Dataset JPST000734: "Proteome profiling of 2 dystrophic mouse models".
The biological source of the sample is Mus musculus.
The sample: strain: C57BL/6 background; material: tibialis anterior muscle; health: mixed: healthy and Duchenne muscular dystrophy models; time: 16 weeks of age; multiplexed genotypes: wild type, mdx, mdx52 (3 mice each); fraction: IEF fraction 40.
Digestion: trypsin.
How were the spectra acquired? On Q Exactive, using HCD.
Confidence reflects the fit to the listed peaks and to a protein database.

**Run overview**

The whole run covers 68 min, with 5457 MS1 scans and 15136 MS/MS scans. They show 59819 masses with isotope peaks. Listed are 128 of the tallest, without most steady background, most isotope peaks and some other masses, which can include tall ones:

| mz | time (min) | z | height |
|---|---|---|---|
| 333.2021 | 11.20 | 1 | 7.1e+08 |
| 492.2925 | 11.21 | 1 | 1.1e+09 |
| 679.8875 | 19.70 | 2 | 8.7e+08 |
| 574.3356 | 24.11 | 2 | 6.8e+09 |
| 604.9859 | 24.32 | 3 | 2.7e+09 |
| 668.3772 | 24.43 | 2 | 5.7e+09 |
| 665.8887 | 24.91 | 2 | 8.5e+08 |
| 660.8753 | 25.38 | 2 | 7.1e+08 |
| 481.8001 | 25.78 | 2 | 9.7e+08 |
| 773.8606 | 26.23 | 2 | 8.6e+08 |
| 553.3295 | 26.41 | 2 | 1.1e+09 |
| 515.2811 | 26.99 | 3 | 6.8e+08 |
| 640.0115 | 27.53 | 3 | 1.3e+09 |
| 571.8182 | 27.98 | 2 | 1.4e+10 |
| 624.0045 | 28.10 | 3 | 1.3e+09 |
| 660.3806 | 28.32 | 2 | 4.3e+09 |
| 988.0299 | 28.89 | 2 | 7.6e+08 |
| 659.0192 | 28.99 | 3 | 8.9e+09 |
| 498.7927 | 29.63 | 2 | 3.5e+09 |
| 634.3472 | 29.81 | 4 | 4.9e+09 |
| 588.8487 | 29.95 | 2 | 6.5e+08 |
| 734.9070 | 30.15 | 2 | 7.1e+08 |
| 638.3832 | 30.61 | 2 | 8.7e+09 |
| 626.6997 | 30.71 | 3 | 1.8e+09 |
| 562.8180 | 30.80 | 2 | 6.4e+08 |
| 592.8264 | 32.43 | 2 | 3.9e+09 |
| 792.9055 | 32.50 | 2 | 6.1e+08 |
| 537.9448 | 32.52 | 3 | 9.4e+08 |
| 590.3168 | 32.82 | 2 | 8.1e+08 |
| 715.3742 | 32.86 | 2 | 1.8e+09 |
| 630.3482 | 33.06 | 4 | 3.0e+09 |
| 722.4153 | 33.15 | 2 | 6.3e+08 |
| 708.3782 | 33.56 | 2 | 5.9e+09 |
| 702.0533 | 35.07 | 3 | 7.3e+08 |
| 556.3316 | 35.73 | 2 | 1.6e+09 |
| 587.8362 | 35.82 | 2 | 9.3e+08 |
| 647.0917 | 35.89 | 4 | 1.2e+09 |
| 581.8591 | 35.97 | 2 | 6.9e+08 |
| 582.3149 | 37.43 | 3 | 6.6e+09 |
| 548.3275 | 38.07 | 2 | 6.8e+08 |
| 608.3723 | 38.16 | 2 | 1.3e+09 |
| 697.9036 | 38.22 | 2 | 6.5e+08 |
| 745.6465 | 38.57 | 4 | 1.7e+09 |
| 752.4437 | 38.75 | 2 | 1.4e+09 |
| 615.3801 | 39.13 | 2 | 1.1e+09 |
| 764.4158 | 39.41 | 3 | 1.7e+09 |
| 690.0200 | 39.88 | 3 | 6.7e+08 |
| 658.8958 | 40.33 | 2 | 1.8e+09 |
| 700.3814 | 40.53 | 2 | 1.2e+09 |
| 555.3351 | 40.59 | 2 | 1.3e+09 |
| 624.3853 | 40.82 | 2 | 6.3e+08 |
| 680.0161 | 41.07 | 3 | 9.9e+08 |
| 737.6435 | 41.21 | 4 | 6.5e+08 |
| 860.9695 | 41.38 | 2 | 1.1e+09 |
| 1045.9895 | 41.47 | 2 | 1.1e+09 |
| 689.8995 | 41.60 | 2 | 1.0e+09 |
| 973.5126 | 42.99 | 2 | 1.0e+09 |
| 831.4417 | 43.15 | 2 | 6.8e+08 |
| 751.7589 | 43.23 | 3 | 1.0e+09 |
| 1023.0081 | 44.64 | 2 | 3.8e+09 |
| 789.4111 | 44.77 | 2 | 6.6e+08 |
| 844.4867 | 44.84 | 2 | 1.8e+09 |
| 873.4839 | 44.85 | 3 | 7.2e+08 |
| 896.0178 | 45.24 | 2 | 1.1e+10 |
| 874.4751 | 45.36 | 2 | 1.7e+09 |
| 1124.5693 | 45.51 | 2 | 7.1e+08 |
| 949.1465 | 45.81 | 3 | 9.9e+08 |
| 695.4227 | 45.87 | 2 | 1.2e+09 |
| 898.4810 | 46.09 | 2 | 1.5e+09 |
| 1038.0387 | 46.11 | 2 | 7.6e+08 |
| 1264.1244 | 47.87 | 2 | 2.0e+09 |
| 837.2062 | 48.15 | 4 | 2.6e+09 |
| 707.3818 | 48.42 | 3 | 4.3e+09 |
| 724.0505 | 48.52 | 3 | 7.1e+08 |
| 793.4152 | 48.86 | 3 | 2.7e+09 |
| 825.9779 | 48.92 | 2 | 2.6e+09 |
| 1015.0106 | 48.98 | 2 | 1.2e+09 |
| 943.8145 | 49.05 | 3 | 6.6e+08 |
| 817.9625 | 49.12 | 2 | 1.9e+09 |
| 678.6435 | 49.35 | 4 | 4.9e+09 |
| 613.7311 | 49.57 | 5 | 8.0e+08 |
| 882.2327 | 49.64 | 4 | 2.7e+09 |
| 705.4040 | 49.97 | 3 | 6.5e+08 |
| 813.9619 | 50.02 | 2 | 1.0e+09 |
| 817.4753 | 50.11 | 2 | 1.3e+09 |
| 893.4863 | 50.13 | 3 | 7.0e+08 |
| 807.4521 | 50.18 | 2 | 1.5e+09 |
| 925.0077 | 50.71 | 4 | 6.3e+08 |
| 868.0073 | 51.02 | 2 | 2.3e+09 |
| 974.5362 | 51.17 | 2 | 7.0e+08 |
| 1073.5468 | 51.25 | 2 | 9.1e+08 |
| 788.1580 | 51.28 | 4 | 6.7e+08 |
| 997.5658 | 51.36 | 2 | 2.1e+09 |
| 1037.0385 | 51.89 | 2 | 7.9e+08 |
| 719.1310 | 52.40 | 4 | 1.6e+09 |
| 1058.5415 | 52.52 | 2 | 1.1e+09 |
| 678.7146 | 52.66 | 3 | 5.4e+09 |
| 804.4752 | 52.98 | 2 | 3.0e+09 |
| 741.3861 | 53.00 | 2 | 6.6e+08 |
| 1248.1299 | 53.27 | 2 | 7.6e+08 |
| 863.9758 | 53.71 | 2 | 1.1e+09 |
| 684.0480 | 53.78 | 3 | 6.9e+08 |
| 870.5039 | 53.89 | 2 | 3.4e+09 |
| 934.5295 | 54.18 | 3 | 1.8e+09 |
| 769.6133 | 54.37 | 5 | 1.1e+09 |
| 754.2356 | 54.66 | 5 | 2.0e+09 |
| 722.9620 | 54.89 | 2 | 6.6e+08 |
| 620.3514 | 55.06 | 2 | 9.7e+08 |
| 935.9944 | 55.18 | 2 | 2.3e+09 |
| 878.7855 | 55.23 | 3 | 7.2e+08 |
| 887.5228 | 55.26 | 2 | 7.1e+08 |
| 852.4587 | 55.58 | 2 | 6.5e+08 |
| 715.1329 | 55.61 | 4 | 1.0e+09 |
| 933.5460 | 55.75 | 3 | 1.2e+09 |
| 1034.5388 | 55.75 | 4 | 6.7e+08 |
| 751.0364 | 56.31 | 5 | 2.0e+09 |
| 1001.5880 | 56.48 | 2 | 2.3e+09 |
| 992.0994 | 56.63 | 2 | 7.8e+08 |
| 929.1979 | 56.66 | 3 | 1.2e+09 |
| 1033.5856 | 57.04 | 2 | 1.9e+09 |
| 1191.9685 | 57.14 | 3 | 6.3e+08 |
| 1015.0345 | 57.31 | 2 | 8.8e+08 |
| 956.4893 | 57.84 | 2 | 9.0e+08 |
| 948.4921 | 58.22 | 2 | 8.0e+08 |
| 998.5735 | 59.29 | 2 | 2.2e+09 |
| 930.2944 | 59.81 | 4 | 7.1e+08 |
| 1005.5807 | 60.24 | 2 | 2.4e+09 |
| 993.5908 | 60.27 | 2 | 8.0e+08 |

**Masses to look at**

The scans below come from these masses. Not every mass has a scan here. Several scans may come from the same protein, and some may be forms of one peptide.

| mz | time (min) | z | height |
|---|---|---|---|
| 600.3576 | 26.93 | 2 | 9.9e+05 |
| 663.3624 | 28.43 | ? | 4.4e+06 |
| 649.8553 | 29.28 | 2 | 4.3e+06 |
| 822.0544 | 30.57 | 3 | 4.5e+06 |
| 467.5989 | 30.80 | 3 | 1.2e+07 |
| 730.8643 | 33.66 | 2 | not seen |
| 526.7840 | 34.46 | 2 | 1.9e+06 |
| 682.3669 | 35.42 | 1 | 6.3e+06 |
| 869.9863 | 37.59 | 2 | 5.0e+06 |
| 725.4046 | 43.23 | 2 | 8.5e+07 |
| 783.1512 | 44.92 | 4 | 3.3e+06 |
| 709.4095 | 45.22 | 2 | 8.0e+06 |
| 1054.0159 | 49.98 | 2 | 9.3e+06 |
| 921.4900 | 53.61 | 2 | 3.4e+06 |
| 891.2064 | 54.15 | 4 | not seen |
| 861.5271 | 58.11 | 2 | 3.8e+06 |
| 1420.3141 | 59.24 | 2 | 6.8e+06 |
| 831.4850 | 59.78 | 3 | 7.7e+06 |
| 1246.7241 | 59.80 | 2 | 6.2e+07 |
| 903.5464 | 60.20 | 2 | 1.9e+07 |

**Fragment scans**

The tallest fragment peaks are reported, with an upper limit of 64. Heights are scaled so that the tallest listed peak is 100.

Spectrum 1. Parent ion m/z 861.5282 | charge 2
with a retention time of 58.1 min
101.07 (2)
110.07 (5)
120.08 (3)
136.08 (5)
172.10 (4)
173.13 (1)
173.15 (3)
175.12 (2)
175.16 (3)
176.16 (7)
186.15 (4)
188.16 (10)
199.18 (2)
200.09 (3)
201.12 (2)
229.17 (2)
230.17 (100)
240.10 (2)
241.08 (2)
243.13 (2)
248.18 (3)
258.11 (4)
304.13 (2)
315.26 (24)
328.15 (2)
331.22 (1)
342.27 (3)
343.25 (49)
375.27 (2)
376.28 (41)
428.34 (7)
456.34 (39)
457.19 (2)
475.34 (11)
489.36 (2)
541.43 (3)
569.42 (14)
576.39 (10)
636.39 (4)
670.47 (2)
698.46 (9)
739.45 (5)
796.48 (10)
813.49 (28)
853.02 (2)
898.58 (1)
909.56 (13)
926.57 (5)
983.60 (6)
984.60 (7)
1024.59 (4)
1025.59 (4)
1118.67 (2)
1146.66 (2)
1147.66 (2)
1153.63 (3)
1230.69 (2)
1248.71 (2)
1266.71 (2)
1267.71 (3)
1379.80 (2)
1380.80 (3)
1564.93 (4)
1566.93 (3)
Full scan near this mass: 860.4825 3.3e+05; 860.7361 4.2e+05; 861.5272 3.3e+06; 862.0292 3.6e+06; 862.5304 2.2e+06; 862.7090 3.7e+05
Proposed sequence: (+229.16)-LLLEDLGYTVK(+229.16), almost certain, 99%
From: Caspase-1 (Casp1, P29452)
Peak labels:
  230.17 intact tag
  343.25 b1
  376.28 y1
  456.34 b2
  813.49 b5
  315.26 a1
  569.42 b3
  909.56 y6
  475.34 y2
  576.39 y3
  796.48 y5
  698.46 b4
  984.60 b7+i
  428.34 a2
  983.60 b7
  136.08 imm Y
  926.57 b6
  739.45 y4
  1025.59 y7+i
  1024.59 y7
  1380.80 y10+i
  1267.71 y9+i
  1153.63 y8
  541.43 a3
  670.47 a4
  1266.71 y9
  1379.80 y10
  853.02 prec-NH3^2
  1248.71 y9-H2O
  201.12 internal TV
  1118.67 a8
  243.13 internal LE
  1147.66 b8+i
  1146.66 b8
  173.13 internal TV-CO
  898.58 a6

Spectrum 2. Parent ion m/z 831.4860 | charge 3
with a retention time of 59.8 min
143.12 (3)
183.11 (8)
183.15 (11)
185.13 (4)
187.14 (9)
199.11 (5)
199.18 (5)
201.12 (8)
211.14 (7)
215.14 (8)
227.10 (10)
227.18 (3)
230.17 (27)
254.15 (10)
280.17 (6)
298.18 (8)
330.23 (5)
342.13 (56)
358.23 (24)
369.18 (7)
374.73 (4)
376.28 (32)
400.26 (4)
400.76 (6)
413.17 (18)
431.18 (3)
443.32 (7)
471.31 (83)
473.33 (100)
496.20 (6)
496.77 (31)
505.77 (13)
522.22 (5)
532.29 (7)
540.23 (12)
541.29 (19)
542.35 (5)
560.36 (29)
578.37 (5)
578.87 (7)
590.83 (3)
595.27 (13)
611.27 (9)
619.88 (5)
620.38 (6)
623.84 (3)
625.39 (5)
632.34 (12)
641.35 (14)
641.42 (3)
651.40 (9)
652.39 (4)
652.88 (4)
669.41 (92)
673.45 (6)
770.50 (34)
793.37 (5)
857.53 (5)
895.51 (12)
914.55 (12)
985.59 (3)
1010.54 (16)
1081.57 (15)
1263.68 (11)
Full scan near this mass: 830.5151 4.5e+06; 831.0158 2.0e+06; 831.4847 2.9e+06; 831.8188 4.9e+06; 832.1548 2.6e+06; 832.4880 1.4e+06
Proposed sequence: (+229.16)-QIPTPEDAVTILAGSPLSPK(+229.16), almost certain, 99%
From: Nascent polypeptide-associated complex subunit alpha, muscle-specific form (Naca, P70670)
Peak labels:
  473.33 y2
  669.41 b4
  471.31 b2
  342.13 internal PED
  770.50 y5
  376.28 y1
  560.36 y3
  230.17 intact tag
  358.23 b1
  413.17 internal PEDA
  1010.54 b7
  1081.57 b8
  914.55 y7
  540.23 internal PTPED
  895.51 b6
  1263.68 b10-H2O
  183.15 internal IP-CO
  227.10 internal PE
  651.40 b4-H2O
  187.14 internal TI-CO
  611.27 internal PTPEDA
  183.11 internal VT-H2O
  201.12 internal VT
  298.18 internal SPL
  215.14 internal TI
  443.32 a2
  211.14 internal IP
  673.45 y4
  280.17 internal SPL-H2O
  199.18 internal IL-CO
  542.35 y3-H2O
  199.11 internal PT
  857.53 y6
  330.23 a1
  185.13 internal LA
  641.42 a4
  227.18 internal IL
  985.59 y8

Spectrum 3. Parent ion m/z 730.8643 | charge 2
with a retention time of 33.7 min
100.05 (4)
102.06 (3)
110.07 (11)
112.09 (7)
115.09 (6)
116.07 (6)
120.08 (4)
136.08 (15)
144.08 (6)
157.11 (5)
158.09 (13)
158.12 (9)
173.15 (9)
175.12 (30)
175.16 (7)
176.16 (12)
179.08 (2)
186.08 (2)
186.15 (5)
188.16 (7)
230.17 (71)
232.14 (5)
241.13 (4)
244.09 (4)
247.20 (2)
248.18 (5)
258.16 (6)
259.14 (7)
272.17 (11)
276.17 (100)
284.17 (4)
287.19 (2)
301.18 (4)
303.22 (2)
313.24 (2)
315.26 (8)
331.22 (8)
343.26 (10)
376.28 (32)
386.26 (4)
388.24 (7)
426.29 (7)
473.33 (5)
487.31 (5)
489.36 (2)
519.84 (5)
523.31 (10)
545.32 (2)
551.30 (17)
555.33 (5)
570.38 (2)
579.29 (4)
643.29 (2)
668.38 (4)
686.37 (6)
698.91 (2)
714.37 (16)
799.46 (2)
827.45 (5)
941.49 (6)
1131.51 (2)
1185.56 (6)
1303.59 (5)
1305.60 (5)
Proposed sequence: (+229.16)-TGYYLNEDTR, almost certain, 99%
From: Fibrillin-1 (Fbn1, Q61554)
Peak labels:
  276.17 y2
  230.17 intact tag
  175.12 y1
  551.30 b3
  714.37 b4
  136.08 imm Y
  158.09 y1-NH3
  523.31 a3
  331.22 b1
  259.14 y2-NH3
  388.24 b2
  112.09 imm R-NH3
  1185.56 b8
  941.49 b6
  686.37 a4
  258.16 y2-H2O
  827.45 b5
  157.11 y1-H2O
  244.09 internal NE
  102.06 imm E
  303.22 a1
  799.46 a5

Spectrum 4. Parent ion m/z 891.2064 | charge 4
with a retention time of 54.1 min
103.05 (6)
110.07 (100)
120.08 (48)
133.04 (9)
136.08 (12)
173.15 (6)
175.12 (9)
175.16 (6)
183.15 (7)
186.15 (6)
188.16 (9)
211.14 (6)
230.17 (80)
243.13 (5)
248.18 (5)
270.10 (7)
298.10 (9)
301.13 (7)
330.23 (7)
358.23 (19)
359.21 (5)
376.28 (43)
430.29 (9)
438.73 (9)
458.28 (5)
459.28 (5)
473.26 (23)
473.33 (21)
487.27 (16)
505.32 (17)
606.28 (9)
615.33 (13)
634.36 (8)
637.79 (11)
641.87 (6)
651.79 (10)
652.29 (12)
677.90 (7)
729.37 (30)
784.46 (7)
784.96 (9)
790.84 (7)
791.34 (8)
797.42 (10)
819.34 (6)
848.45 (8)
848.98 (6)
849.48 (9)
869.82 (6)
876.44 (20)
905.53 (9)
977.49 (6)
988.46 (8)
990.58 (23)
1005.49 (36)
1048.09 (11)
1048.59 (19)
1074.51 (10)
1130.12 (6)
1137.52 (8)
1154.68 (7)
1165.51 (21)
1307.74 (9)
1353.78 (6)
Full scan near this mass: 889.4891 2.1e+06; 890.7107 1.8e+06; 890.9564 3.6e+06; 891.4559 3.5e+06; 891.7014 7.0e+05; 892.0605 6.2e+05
Proposed sequence: (+229.16)-QEQNFEC(+57.02)HYN(+0.98)GILETLAQK(+229.16)YEEK(+229.16) with an M+2 precursor, highly likely, 90%
From: Fibronectin type III and SPRY domain-containing protein 2 (Fsd2, Q8BZ52)
Peak labels:
  110.07 imm H
  230.17 intact tag
  120.08 imm F
  376.28 y1
  1005.49 b6
  729.37 b4
  990.58 y13^2
  1165.51 b7
  876.44 b5
  1048.59 y14^2+i
  358.23 b1
  505.32 y2
  487.27 b2
  615.33 b3
  136.08 imm Y
  652.29 b8^2+i
  1048.09 y14^2
  651.79 b8^2
  797.42 y4
  133.04 imm C(cam)
  784.96 y9^2+i
  905.53 y11^2
  298.10 internal C(+57.02)H
  849.48 y10^2+i
  791.34 b10^2+i
  988.46 b6-NH3
  634.36 y3
  1137.52 a7
  848.45 a5
  790.84 b10^2
  270.10 internal C(+57.02)H-CO
  784.46 y9^2
  1154.68 y5
  330.23 a1
  301.13 internal HY
  977.49 a6
  819.34 b11^2
  848.98 y10^2
  1353.78 y7
  641.87 y6^2
  243.13 internal LE
  459.28 a2

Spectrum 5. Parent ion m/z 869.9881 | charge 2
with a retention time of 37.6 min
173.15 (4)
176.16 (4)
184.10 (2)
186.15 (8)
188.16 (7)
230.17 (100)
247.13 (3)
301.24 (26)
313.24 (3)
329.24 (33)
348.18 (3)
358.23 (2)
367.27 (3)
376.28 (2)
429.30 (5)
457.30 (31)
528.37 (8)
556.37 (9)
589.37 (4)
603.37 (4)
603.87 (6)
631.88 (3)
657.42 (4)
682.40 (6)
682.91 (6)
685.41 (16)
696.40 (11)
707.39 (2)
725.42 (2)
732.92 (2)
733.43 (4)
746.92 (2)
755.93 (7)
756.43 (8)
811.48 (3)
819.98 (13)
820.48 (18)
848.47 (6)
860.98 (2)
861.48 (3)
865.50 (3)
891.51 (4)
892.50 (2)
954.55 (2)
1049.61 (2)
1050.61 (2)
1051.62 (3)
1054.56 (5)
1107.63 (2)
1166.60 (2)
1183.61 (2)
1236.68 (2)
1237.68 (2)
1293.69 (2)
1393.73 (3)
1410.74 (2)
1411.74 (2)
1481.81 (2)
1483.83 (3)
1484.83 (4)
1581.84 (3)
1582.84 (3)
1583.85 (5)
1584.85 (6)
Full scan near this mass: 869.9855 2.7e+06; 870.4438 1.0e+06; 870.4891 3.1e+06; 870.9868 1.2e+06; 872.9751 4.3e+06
Proposed sequence: (+229.16)-VQVEYK(+100.02)GETK(+229.16), highly likely, 85%; something unlisted, less likely, 15%
From: Heat shock cognate 71 kDa protein (Hspa8, P63017)
Peak labels:
  230.17 intact tag
  329.24 b1
  457.30 b2
  301.24 a1
  820.48 a5
  685.41 b4
  556.37 b3
  528.37 a3
  848.47 b5
  1054.56 y6
  429.30 a2
  891.51 y5
  657.42 a4
  861.48 prec-H2O^2+i
  376.28 y1
  1183.61 y7
  1411.74 y9+i
  860.98 prec-H2O^2
  1410.74 y9

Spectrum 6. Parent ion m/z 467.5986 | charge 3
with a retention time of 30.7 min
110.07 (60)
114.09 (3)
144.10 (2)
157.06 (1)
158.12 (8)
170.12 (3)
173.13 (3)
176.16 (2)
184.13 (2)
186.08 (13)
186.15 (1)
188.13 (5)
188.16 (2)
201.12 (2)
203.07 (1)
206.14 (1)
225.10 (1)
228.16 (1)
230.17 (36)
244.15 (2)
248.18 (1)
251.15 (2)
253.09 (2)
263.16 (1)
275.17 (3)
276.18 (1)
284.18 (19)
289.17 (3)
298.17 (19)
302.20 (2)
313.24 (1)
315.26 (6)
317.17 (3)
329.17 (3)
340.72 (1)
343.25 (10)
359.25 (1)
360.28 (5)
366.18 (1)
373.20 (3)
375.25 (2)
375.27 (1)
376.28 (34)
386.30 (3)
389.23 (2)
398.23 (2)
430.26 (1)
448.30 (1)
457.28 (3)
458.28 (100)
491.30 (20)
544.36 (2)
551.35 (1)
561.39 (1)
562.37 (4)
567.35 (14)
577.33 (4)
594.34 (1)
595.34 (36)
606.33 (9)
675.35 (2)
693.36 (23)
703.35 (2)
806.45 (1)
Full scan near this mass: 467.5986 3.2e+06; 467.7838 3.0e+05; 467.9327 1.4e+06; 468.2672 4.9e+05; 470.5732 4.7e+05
Proposed sequence: (+229.16)-IDHLSDDK(+229.16), almost certain, 99%
From: Troponin T, fast skeletal muscle (Tnnt3, Q9QZ47)
Peak labels:
  458.28 b2
  110.07 imm H
  230.17 intact tag
  595.34 b3
  376.28 y1
  693.36 y4
  491.30 y2
  298.17 b3^2
  567.35 a3
  343.25 b1
  606.33 y3
  315.26 a1
  577.33 b3-H2O
  289.17 b3-H2O^2
  173.13 internal LS-CO
  389.23 b5-H2O^2
  201.12 internal LS
  675.35 y4-H2O
  253.09 internal DH
  398.23 b5^2
  251.15 internal HL
  806.45 y5
  359.25 y1-NH3
  203.07 internal SD
  225.10 internal DH-CO
  366.18 internal DHL

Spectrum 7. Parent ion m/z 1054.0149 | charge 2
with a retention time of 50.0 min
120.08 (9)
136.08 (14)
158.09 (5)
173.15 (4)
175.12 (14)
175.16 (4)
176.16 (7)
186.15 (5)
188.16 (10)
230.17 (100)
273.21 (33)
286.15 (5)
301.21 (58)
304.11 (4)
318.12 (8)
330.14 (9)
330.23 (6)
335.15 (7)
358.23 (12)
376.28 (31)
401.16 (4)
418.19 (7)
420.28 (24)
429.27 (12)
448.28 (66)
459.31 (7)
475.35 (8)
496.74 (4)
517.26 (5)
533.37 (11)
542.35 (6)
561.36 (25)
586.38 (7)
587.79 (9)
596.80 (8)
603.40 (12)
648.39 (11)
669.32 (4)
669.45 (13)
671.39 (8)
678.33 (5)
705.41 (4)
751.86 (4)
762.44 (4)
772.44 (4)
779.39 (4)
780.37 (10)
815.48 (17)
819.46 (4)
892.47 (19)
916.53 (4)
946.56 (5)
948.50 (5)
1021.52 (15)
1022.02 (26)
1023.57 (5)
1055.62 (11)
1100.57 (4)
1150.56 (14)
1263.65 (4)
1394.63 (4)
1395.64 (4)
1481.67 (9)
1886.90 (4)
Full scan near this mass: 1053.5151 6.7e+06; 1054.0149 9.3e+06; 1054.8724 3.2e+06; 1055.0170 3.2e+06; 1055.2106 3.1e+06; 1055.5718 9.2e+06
Proposed sequence: (+229.16)-AFISGGGESDIYVVM(+15.99)C(+57.02)R with an M+1 precursor, almost certain, 99%
From: Isobutyryl-CoA dehydrogenase, mitochondrial (Acad8, Q9D7B6)
Peak labels:
  230.17 intact tag
  448.28 b2
  301.21 b1
  273.21 a1
  1022.02 prec-CH4SO^2+i
  561.36 b3
  420.28 a2
  892.47 y7-CH4SO
  1021.52 prec-CH4SO^2
  175.12 y1
  1150.56 b10
  136.08 imm Y
  648.39 b4
  533.37 a3
  120.08 imm F
  1481.67 y14-CH4SO
  318.12 y2-NH3
  335.15 y2
  418.19 y3-CH4SO
  948.50 b8
  517.26 y4-CH4SO
  158.09 y1-NH3
  762.44 b6
  779.39 y6-CH4SO
  1263.65 b11
  705.41 b5
  819.46 b7
  1395.64 y13-CH4SO+i
  1394.63 y13-CH4SO

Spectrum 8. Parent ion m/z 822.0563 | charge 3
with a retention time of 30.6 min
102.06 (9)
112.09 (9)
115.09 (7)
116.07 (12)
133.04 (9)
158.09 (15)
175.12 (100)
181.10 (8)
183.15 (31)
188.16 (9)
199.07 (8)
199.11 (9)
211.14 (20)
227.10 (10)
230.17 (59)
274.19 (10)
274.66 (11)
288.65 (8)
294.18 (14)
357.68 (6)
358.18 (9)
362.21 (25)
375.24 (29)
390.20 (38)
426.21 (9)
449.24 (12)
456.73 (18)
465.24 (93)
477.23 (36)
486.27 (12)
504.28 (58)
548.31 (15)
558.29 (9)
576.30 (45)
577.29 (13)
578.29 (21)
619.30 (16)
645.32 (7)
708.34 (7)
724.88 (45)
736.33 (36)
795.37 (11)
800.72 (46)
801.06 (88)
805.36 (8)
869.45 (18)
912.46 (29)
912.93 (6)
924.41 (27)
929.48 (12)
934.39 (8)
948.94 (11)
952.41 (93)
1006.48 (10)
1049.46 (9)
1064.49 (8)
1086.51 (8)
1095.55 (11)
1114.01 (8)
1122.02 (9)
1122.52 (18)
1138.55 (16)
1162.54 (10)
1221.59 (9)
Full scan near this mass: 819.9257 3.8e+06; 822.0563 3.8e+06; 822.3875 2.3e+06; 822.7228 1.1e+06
Proposed sequence: (+229.16)-C(+57.02)SVC(+57.02)SEPIM(+15.99)PEPGRDETVR, almost certain, 99%
From: Zyxin (Zyx, Q62523)
Peak labels:
  175.12 y1
  465.24 y8^2
  952.41 b6
  801.06 prec-CH4SO^3+i
  230.17 intact tag
  504.28 y4
  800.72 prec-CH4SO^3
  576.30 b3
  390.20 b1
  477.23 b2
  736.33 b4
  183.15 internal PI-CO
  375.24 y3
  912.46 y8-NH3
  924.41 a6
  362.21 a1
  578.29 y10^2
  211.14 internal PI
  456.73 y8-NH3^2
  1138.55 y10-NH3
  619.30 y5
  158.09 y1-NH3
  548.31 a3
  929.48 y8
  449.24 a2
  486.27 y4-H2O
  227.10 internal EP
  1162.54 b8
  274.19 y2
  133.04 imm C(cam)
  199.11 internal EP-CO
  558.29 b3-H2O
  112.09 imm R-NH3
  426.21 internal PGRD
  102.06 imm E
  1049.46 b7
  358.18 internal PIM(+15.99)
  934.39 b6-H2O
  805.36 b5-H2O
  708.34 a4

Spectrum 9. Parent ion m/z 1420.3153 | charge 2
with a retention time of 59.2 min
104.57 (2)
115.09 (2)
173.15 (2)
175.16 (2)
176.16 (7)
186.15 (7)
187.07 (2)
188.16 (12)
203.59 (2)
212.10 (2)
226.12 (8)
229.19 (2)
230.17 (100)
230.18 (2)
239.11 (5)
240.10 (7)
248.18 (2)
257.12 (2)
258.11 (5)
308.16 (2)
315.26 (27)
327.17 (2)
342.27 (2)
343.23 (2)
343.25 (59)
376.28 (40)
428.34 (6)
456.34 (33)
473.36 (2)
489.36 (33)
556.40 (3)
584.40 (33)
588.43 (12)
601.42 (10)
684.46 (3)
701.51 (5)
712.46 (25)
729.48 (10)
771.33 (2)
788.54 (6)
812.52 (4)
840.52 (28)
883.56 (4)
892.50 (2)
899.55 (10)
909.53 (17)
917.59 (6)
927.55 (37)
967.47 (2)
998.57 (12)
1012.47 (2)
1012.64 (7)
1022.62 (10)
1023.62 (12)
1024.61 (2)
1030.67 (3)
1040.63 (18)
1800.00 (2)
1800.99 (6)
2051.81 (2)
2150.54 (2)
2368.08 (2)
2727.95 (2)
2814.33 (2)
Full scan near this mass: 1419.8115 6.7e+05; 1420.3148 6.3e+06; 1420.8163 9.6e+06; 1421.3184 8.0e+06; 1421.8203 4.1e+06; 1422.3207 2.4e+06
Proposed sequence: (+229.16)-LLQQQSLPQTGEQELESLVLK(+229.16), almost certain, 99%
From: Phosphatidylinositol 3,4,5-trisphosphate 5-phosphatase 2 (Inppl1, Q6P549)
Peak labels:
  230.17 intact tag
  343.25 b1
  376.28 y1
  927.55 b6
  584.40 b3
  456.34 b2
  489.36 y2
  840.52 b5
  315.26 a1
  712.46 b4
  1040.63 b7
  909.53 b6-H2O
  1023.62 b7-H2O+i
  588.43 y3
  1022.62 b7-H2O
  899.55 a6
  226.12 internal PQ
  240.10 internal EQ-H2O
  1012.64 a7
  428.34 a2
  788.54 y5
  917.59 y6
  701.51 y4
  258.11 internal EQ
  812.52 a5
  1030.67 y7
  684.46 a4
  556.40 a3
  1800.00 y14
  257.12 internal QQ
  187.07 internal GE
  327.17 internal PQT

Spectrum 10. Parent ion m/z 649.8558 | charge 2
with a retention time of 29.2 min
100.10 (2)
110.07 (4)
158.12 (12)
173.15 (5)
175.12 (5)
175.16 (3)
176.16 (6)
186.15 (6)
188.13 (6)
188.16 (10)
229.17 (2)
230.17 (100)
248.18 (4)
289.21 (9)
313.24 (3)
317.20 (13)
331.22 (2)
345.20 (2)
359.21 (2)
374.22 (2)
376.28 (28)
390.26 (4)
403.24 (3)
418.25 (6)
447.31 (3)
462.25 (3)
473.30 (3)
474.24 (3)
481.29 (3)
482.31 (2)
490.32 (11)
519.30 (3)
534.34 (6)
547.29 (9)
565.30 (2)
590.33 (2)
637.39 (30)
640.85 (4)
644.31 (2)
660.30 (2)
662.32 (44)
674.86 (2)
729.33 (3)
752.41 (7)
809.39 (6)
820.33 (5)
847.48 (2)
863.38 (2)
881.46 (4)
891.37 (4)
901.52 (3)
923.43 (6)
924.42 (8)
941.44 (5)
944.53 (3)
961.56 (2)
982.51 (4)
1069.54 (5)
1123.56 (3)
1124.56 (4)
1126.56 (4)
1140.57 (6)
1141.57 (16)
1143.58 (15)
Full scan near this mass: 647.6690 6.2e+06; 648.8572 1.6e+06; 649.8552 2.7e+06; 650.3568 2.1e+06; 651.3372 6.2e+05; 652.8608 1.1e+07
Proposed sequence: (+229.16)-STEDFNK(+229.16), almost certain, 99%
From: Fibrillin-1 (Fbn1, Q61554)
Peak labels:
  230.17 intact tag
  662.32 b4
  637.39 y3
  376.28 y1
  317.20 b1
  490.32 y2
  547.29 b3
  289.21 a1
  752.41 y4
  418.25 b2
  809.39 b5
  923.43 b6
  982.51 y6
  640.85 prec-H2O^2
  390.26 a2
  881.46 y5
  473.30 y2-NH3
  519.30 a3
  644.31 b4-H2O

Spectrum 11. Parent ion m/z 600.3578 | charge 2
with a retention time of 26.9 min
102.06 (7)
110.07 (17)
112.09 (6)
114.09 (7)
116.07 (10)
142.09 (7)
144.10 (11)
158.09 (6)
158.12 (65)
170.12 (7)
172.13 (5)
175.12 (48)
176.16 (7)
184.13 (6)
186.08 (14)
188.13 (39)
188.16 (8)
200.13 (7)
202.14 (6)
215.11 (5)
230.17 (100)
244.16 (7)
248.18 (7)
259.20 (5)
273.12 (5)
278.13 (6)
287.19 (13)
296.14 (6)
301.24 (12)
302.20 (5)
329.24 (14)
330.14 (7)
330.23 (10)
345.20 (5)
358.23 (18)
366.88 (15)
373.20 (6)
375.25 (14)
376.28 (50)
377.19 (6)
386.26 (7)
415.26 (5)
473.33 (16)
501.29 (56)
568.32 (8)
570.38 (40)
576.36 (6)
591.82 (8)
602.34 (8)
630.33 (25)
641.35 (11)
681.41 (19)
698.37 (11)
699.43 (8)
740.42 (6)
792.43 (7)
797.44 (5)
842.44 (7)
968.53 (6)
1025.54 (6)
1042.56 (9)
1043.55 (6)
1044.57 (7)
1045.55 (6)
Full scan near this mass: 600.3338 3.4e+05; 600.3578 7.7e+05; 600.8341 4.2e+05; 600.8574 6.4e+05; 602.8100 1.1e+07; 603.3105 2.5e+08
Proposed sequence: (+229.16)-VGDEPPK(+229.16), almost certain, 99%
From: Myeloid leukemia factor 1 (Mlf1, Q9QWV4)
Peak labels:
  230.17 intact tag
  501.29 b3
  376.28 y1
  570.38 y3
  630.33 b4
  681.41 y4-H2O
  473.33 y2
  329.24 b1
  301.24 a1
  602.34 a4
  699.43 y4
  386.26 b2
  102.06 imm E

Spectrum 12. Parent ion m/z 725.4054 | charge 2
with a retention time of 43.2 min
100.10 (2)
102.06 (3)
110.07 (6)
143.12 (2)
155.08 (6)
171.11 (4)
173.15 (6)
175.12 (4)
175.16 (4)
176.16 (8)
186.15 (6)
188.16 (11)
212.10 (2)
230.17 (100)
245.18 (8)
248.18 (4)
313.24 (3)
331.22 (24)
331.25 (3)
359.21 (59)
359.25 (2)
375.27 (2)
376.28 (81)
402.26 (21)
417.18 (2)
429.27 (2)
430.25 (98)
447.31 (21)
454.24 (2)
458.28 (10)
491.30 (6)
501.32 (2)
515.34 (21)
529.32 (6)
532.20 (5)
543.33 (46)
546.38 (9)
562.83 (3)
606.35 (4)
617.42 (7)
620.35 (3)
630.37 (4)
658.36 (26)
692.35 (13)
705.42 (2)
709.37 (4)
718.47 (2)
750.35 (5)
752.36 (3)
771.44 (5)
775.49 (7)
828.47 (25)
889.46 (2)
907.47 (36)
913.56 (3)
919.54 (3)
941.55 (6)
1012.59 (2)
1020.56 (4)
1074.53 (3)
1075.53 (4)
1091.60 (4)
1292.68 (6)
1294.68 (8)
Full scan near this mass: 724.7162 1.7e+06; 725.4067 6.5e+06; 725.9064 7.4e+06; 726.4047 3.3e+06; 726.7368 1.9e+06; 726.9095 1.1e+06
Proposed sequence: (+229.16)-EALPTW(+31.99)DK(+229.16), highly likely, 90%
From: COP9 signalosome complex subunit 4 (Cops4, O88544)
Peak labels:
  230.17 intact tag
  430.25 b2
  376.28 y1
  359.21 b1
  543.33 b3
  907.47 y5
  331.22 a1
  402.26 a2
  515.34 a3
  692.35 y3-NH3
  491.30 y2
  532.20 internal PTW(+31.99)D
  1020.56 y6
  709.37 y3
  1075.53 b7+i
  1091.60 y7
  1074.53 b7
  102.06 imm E
  359.25 y1-NH3
  889.46 y5-H2O
  454.24 y5^2
  417.18 internal PTW(+31.99)

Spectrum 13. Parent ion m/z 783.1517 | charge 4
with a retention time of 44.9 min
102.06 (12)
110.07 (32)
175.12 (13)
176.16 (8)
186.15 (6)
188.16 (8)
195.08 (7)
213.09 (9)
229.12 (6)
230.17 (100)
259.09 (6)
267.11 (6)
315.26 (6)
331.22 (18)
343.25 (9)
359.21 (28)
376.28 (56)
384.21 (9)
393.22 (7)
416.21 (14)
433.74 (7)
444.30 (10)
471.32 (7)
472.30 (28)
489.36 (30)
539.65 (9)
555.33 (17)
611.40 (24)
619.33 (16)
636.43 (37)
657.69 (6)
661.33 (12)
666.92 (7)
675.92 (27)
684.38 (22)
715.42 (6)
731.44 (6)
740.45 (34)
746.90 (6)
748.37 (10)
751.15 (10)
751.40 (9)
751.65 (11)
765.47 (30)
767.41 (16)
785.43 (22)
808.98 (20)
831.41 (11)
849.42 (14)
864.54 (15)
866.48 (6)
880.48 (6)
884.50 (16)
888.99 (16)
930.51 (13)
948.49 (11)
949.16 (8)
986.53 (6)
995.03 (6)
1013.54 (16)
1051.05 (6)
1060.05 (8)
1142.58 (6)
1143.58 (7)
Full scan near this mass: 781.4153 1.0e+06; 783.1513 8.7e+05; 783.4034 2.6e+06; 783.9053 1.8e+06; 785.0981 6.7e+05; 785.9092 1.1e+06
Proposed sequence: (+229.16)-ELM(+15.99)ETVEEM(+15.99)C(+57.02)HEEK(+229.16)VEFLK(+229.16), almost certain, 99%
From: Fibronectin type III and SPRY domain-containing protein 2 (Fsd2, Q8BZ52)
Peak labels:
  230.17 intact tag
  376.28 y1
  636.43 y3
  740.45 y8^2
  110.07 imm H
  765.47 y4
  489.36 y2
  472.30 b2
  359.21 b1
  675.92 y7^2
  611.40 y6^2
  785.43 b5-CH4SO
  684.38 b4-CH4SO
  808.98 y9^2
  331.22 a1
  555.33 b3-CH4SO
  1013.54 b7-CH4SO
  888.99 y10^2
  884.50 b6-CH4SO
  619.33 b3
  864.54 y5
  849.42 b5
  102.06 imm E
  831.41 b5-H2O
  948.49 b6
  444.30 a2
  748.37 b4
  539.65 y9^3
  666.92 y7-H2O^2
  1143.58 b8-CH4SO+i
  1142.58 b8-CH4SO
  267.11 internal HE
  880.48 y10-NH3^2
  259.09 internal EE
  229.12 internal VE
  731.44 y8-H2O^2
  715.42 internal EEK(+229.16)V

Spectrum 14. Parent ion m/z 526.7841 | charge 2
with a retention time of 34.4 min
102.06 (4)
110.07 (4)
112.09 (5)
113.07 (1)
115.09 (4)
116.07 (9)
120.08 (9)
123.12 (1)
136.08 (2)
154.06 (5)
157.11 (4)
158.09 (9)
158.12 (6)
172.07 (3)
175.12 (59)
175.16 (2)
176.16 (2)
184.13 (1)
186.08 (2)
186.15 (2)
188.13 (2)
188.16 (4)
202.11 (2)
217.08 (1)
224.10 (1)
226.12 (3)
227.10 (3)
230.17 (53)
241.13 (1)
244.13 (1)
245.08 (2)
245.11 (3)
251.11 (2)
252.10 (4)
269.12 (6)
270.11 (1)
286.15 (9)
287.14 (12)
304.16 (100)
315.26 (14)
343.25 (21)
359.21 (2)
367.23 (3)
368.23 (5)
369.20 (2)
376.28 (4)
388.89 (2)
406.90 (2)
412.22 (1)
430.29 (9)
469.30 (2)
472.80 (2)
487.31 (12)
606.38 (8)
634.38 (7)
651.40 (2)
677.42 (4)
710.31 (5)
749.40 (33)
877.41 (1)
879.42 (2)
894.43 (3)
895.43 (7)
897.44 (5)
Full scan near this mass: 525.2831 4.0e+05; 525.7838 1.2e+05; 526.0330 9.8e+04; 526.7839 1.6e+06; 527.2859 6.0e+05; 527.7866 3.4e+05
Proposed sequence: (+229.16)-ISGFDER, almost certain, 99%
From: DNA-dependent protein kinase catalytic subunit (Prkdc, P97313)
Peak labels:
  304.16 y2
  175.12 y1
  230.17 intact tag
  749.40 b5
  343.25 b1
  315.26 a1
  287.14 y2-NH3
  487.31 b3
  120.08 imm F
  430.29 b2
  158.09 y1-NH3
  286.15 y2-H2O
  606.38 a4
  634.38 b4
  112.09 imm R-NH3
  710.31 y6
  157.11 y1-H2O
  102.06 imm E
  469.30 b3-H2O
  245.08 internal DE
  217.08 internal DE-CO

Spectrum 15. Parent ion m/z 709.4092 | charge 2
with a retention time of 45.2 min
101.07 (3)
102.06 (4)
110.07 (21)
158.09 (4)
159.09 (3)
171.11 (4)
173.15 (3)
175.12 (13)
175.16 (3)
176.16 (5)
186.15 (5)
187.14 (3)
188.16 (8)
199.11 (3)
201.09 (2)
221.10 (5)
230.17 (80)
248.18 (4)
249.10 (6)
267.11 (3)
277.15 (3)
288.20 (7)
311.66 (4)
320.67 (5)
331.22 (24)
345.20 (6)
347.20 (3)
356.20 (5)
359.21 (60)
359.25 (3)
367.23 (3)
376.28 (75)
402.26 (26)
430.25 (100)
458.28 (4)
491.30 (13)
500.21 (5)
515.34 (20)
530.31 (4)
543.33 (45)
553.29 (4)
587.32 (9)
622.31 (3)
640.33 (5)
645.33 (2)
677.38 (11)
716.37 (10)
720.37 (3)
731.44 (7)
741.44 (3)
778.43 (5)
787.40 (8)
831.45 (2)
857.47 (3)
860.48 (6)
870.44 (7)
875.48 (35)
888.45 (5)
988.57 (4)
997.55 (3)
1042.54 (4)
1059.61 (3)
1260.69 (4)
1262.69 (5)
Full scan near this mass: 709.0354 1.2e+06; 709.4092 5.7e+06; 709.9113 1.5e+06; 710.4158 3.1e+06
Relative to scan 12, the neutral mass is about 31.99 Da lighter. Shared peaks include scan 12's b1, b2, b3, y1 and y2. Shifted by that mass: scan 12's b7 to 1042.54, y3 to 677.38, y5 to 875.48, y6 to 988.57, y7 to 1059.61.
Proposed sequence: (+229.16)-EALPTWDK(+229.16), almost certain, 99%
From: COP9 signalosome complex subunit 4 (Cops4, O88544)
Peak labels:
  430.25 b2
  230.17 intact tag
  376.28 y1
  359.21 b1
  543.33 b3
  875.48 y5
  402.26 a2
  331.22 a1
  515.34 a3
  491.30 y2
  677.38 y3
  500.21 internal PTWD
  778.43 y4
  1042.54 b7
  171.11 internal PT-CO
  988.57 y6
  102.06 imm E
  530.31 y7^2
  159.09 imm W
  199.11 internal PT
  1059.61 y7
  741.44 b5
  857.47 y5-H2O
  359.25 y1-NH3

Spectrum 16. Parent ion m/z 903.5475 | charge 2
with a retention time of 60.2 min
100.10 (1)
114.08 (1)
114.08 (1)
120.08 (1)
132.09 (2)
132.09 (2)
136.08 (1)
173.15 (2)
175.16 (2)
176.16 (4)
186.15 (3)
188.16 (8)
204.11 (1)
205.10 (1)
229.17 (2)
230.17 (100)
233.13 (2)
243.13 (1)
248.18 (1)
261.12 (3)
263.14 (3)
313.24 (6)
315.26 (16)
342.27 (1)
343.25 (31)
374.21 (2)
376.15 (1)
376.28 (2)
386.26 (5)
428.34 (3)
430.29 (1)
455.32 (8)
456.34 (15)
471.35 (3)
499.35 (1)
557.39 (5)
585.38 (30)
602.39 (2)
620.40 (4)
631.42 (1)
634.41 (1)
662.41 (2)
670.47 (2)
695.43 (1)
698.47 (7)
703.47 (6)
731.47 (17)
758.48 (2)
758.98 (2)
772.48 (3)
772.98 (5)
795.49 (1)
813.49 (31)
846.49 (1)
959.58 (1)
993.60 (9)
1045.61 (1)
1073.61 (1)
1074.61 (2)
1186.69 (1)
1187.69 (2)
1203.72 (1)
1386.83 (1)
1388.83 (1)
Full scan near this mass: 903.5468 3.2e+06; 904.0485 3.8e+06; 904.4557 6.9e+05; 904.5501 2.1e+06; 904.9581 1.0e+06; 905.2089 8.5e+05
Proposed sequence: (+229.16)-LLEIDPYLK(+229.16)PF, almost certain, 99%
From: 1,4-alpha-glucan-branching enzyme (Gbe1, Q9D6Y9)
Peak labels:
  230.17 intact tag
  343.25 b1
  813.49 b5
  585.38 b3
  731.47 internal PYLK(+229.16)
  315.26 a1
  456.34 b2
  993.60 y6
  455.32 internal K(+229.16)P
  698.47 b4
  557.39 a3
  772.98 b9^2+i
  620.40 y3
  772.48 b9^2
  428.34 a2
  471.35 internal LK(+229.16)
  261.12 internal PY
  263.14 y2
  233.13 internal PY-CO
  670.47 a4
  602.39 y3-H2O
  374.21 internal PYL
  1187.69 b8+i
  634.41 internal YLK(+229.16)
  136.08 imm Y
  1186.69 b8
  1073.61 b7
  1045.61 a7
  243.13 internal LE
  120.08 imm F
  376.15 internal DPY
  795.49 b5-H2O

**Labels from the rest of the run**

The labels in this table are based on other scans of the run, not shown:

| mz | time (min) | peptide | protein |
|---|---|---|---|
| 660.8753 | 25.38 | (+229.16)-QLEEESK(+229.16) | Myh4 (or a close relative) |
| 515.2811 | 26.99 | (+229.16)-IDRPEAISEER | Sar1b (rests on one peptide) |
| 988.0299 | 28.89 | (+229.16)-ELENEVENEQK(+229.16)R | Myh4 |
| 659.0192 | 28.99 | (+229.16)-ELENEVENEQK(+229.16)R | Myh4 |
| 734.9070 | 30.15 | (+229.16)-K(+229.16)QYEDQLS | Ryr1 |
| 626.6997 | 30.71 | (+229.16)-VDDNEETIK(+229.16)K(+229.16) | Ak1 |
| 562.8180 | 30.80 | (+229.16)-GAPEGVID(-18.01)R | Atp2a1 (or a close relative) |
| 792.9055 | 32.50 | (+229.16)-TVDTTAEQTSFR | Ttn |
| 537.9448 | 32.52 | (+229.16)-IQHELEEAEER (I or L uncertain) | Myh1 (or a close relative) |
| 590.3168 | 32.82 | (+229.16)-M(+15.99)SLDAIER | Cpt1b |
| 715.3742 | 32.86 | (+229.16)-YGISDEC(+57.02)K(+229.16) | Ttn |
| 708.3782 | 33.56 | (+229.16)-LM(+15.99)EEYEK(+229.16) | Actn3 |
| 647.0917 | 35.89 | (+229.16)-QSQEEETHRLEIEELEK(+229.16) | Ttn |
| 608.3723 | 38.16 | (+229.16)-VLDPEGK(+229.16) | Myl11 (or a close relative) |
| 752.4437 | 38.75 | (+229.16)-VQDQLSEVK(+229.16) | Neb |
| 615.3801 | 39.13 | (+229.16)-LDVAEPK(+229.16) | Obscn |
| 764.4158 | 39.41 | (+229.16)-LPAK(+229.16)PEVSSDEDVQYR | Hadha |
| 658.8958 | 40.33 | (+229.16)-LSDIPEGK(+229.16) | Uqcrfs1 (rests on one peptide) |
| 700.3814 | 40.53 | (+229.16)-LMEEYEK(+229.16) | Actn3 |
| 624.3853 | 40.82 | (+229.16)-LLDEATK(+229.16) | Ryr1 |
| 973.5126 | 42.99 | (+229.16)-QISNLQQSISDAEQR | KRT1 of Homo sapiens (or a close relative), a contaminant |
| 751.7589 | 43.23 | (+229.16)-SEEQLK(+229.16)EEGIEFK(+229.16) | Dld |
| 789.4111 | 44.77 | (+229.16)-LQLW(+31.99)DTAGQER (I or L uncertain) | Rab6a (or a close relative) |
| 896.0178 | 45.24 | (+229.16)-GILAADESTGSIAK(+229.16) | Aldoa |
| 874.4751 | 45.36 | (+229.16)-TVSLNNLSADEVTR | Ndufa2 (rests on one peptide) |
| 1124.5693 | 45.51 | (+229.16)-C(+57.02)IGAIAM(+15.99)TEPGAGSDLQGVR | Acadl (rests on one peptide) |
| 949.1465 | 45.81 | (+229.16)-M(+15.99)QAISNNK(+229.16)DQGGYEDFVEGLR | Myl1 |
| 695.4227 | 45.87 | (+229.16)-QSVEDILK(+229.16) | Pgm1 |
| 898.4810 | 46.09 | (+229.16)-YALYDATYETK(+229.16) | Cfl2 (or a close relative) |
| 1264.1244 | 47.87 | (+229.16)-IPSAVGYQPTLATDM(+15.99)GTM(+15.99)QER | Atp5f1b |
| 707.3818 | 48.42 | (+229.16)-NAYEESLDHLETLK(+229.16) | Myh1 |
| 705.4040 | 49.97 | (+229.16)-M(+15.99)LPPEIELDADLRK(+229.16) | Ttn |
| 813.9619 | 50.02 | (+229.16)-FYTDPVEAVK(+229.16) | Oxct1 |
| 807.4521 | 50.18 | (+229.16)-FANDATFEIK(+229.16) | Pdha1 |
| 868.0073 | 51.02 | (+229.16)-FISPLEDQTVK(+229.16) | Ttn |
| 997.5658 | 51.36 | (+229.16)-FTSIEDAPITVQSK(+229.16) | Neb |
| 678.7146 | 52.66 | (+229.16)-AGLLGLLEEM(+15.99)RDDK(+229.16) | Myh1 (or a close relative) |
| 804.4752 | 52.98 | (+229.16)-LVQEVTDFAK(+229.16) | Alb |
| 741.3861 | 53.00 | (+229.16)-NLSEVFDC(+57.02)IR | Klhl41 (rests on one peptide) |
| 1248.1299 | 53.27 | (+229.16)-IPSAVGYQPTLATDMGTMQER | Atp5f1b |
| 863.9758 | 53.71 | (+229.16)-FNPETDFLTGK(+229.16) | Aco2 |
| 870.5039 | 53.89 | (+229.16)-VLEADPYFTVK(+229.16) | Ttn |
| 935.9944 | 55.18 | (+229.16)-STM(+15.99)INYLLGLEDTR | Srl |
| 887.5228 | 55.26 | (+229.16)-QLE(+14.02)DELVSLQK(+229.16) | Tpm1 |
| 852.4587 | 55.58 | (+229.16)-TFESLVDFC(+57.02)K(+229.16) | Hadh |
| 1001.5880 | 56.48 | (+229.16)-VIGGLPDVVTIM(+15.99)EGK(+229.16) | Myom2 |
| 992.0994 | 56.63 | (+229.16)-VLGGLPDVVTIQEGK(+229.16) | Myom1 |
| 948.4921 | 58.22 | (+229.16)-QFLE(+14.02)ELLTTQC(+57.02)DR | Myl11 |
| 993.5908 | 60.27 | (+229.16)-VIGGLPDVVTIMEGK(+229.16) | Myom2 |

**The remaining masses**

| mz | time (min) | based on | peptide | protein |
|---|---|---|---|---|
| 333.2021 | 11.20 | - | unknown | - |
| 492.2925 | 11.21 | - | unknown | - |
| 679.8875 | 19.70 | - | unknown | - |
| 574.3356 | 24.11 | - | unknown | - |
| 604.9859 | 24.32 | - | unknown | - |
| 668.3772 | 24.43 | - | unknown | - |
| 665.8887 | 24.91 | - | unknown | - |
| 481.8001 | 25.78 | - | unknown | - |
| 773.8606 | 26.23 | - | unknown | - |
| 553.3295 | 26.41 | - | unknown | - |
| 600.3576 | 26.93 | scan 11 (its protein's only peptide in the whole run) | (+229.16)-VGDEPPK(+229.16) | Mlf1 (rests on one peptide) |
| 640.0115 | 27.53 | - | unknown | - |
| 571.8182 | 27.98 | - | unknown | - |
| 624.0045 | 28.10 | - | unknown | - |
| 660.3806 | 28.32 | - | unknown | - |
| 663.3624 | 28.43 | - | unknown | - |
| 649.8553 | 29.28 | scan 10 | (+229.16)-STEDFNK(+229.16) | Fbn1 |
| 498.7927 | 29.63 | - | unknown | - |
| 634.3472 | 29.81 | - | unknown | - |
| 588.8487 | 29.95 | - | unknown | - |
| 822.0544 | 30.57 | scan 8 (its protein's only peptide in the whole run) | (+229.16)-C(+57.02)SVC(+57.02)SEPIM(+15.99)PEPGRDETVR | Zyx (rests on one peptide) |
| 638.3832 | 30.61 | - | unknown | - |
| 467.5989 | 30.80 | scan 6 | (+229.16)-IDHLSDDK(+229.16) | Tnnt3 |
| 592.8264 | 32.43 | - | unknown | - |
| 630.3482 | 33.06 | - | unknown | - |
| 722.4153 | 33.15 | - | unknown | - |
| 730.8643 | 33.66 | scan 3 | (+229.16)-TGYYLNEDTR | Fbn1 |
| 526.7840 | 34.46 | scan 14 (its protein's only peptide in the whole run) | (+229.16)-ISGFDER | Prkdc (rests on one peptide) |
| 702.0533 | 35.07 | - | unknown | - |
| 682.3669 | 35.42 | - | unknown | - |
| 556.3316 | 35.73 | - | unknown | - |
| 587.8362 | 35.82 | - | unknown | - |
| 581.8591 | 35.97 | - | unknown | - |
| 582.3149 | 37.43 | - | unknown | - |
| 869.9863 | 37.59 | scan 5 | (+229.16)-VQVEYK(+100.02)GETK(+229.16) | Hspa8 |
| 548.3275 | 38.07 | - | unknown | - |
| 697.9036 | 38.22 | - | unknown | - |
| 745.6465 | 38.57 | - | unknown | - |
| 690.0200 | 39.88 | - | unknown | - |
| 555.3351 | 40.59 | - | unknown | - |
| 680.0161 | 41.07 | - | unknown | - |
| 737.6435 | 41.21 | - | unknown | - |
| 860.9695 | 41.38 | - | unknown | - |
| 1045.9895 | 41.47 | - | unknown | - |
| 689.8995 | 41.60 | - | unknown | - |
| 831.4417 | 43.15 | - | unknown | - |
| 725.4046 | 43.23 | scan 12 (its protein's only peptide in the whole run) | (+229.16)-EALPTW(+31.99)DK(+229.16) | Cops4 (rests on one peptide) |
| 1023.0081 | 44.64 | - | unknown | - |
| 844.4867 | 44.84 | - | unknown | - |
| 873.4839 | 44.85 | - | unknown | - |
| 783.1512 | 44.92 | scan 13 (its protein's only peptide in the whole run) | (+229.16)-ELM(+15.99)ETVEEM(+15.99)C(+57.02)HEEK(+229.16)VEFLK(+229.16) | Fsd2 (rests on one peptide) |
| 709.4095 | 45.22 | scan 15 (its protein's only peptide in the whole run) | (+229.16)-EALPTWDK(+229.16) | Cops4 (rests on one peptide) |
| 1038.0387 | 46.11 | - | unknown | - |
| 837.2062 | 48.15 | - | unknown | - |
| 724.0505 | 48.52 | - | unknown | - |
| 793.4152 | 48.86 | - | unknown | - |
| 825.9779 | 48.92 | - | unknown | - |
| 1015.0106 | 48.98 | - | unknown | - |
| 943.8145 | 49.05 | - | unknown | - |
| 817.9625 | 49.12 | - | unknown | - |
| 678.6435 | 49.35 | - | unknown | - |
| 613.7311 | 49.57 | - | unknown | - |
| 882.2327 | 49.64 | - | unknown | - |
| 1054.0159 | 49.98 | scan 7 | (+229.16)-AFISGGGESDIYVVM(+15.99)C(+57.02)R with an M+1 precursor | Acad8 |
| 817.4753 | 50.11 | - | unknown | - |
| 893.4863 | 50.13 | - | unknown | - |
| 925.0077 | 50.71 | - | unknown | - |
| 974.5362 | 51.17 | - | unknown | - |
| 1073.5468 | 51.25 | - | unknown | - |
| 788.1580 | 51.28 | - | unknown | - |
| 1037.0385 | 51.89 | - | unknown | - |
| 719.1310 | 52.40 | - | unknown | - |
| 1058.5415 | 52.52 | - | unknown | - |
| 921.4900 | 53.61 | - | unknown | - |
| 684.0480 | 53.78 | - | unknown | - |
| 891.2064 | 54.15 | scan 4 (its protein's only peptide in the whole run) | (+229.16)-QEQNFEC(+57.02)HYN(+0.98)GILETLAQK(+229.16)YEEK(+229.16) with an M+2 precursor | Fsd2 (rests on one peptide) |
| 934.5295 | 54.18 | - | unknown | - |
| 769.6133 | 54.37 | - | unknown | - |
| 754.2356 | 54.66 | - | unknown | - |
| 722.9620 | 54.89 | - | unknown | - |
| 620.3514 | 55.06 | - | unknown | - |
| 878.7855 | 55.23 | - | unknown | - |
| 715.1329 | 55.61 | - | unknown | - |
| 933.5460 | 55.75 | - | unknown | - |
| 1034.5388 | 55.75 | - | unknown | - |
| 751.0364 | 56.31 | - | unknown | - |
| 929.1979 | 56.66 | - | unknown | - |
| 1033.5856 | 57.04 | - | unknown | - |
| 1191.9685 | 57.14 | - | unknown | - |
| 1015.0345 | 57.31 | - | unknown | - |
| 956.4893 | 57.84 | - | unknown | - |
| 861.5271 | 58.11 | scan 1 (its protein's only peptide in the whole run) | (+229.16)-LLLEDLGYTVK(+229.16) | Casp1 (rests on one peptide) |
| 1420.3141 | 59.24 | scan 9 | (+229.16)-LLQQQSLPQTGEQELESLVLK(+229.16) | Inppl1 |
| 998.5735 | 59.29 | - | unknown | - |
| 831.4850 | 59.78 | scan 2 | (+229.16)-QIPTPEDAVTILAGSPLSPK(+229.16) | Naca |
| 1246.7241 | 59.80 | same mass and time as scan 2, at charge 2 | (+229.16)-QIPTPEDAVTILAGSPLSPK(+229.16) | Naca |
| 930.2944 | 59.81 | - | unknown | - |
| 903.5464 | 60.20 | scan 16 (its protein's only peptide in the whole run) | (+229.16)-LLEIDPYLK(+229.16)PF | Gbe1 (rests on one peptide) |
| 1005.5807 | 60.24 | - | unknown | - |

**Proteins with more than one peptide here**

- Scans 3 and 10: 2 peptides of Fibrillin-1 (Fbn1, Q61554). These scans cover residues 381-387 and 1637-1646 of its 2873 residues.
- Scans 4 and 13: 2 peptides of Fibronectin type III and SPRY domain-containing protein 2 (Fsd2, Q8BZ52). These scans cover residues 218-240 and 271-289 of its 716 residues.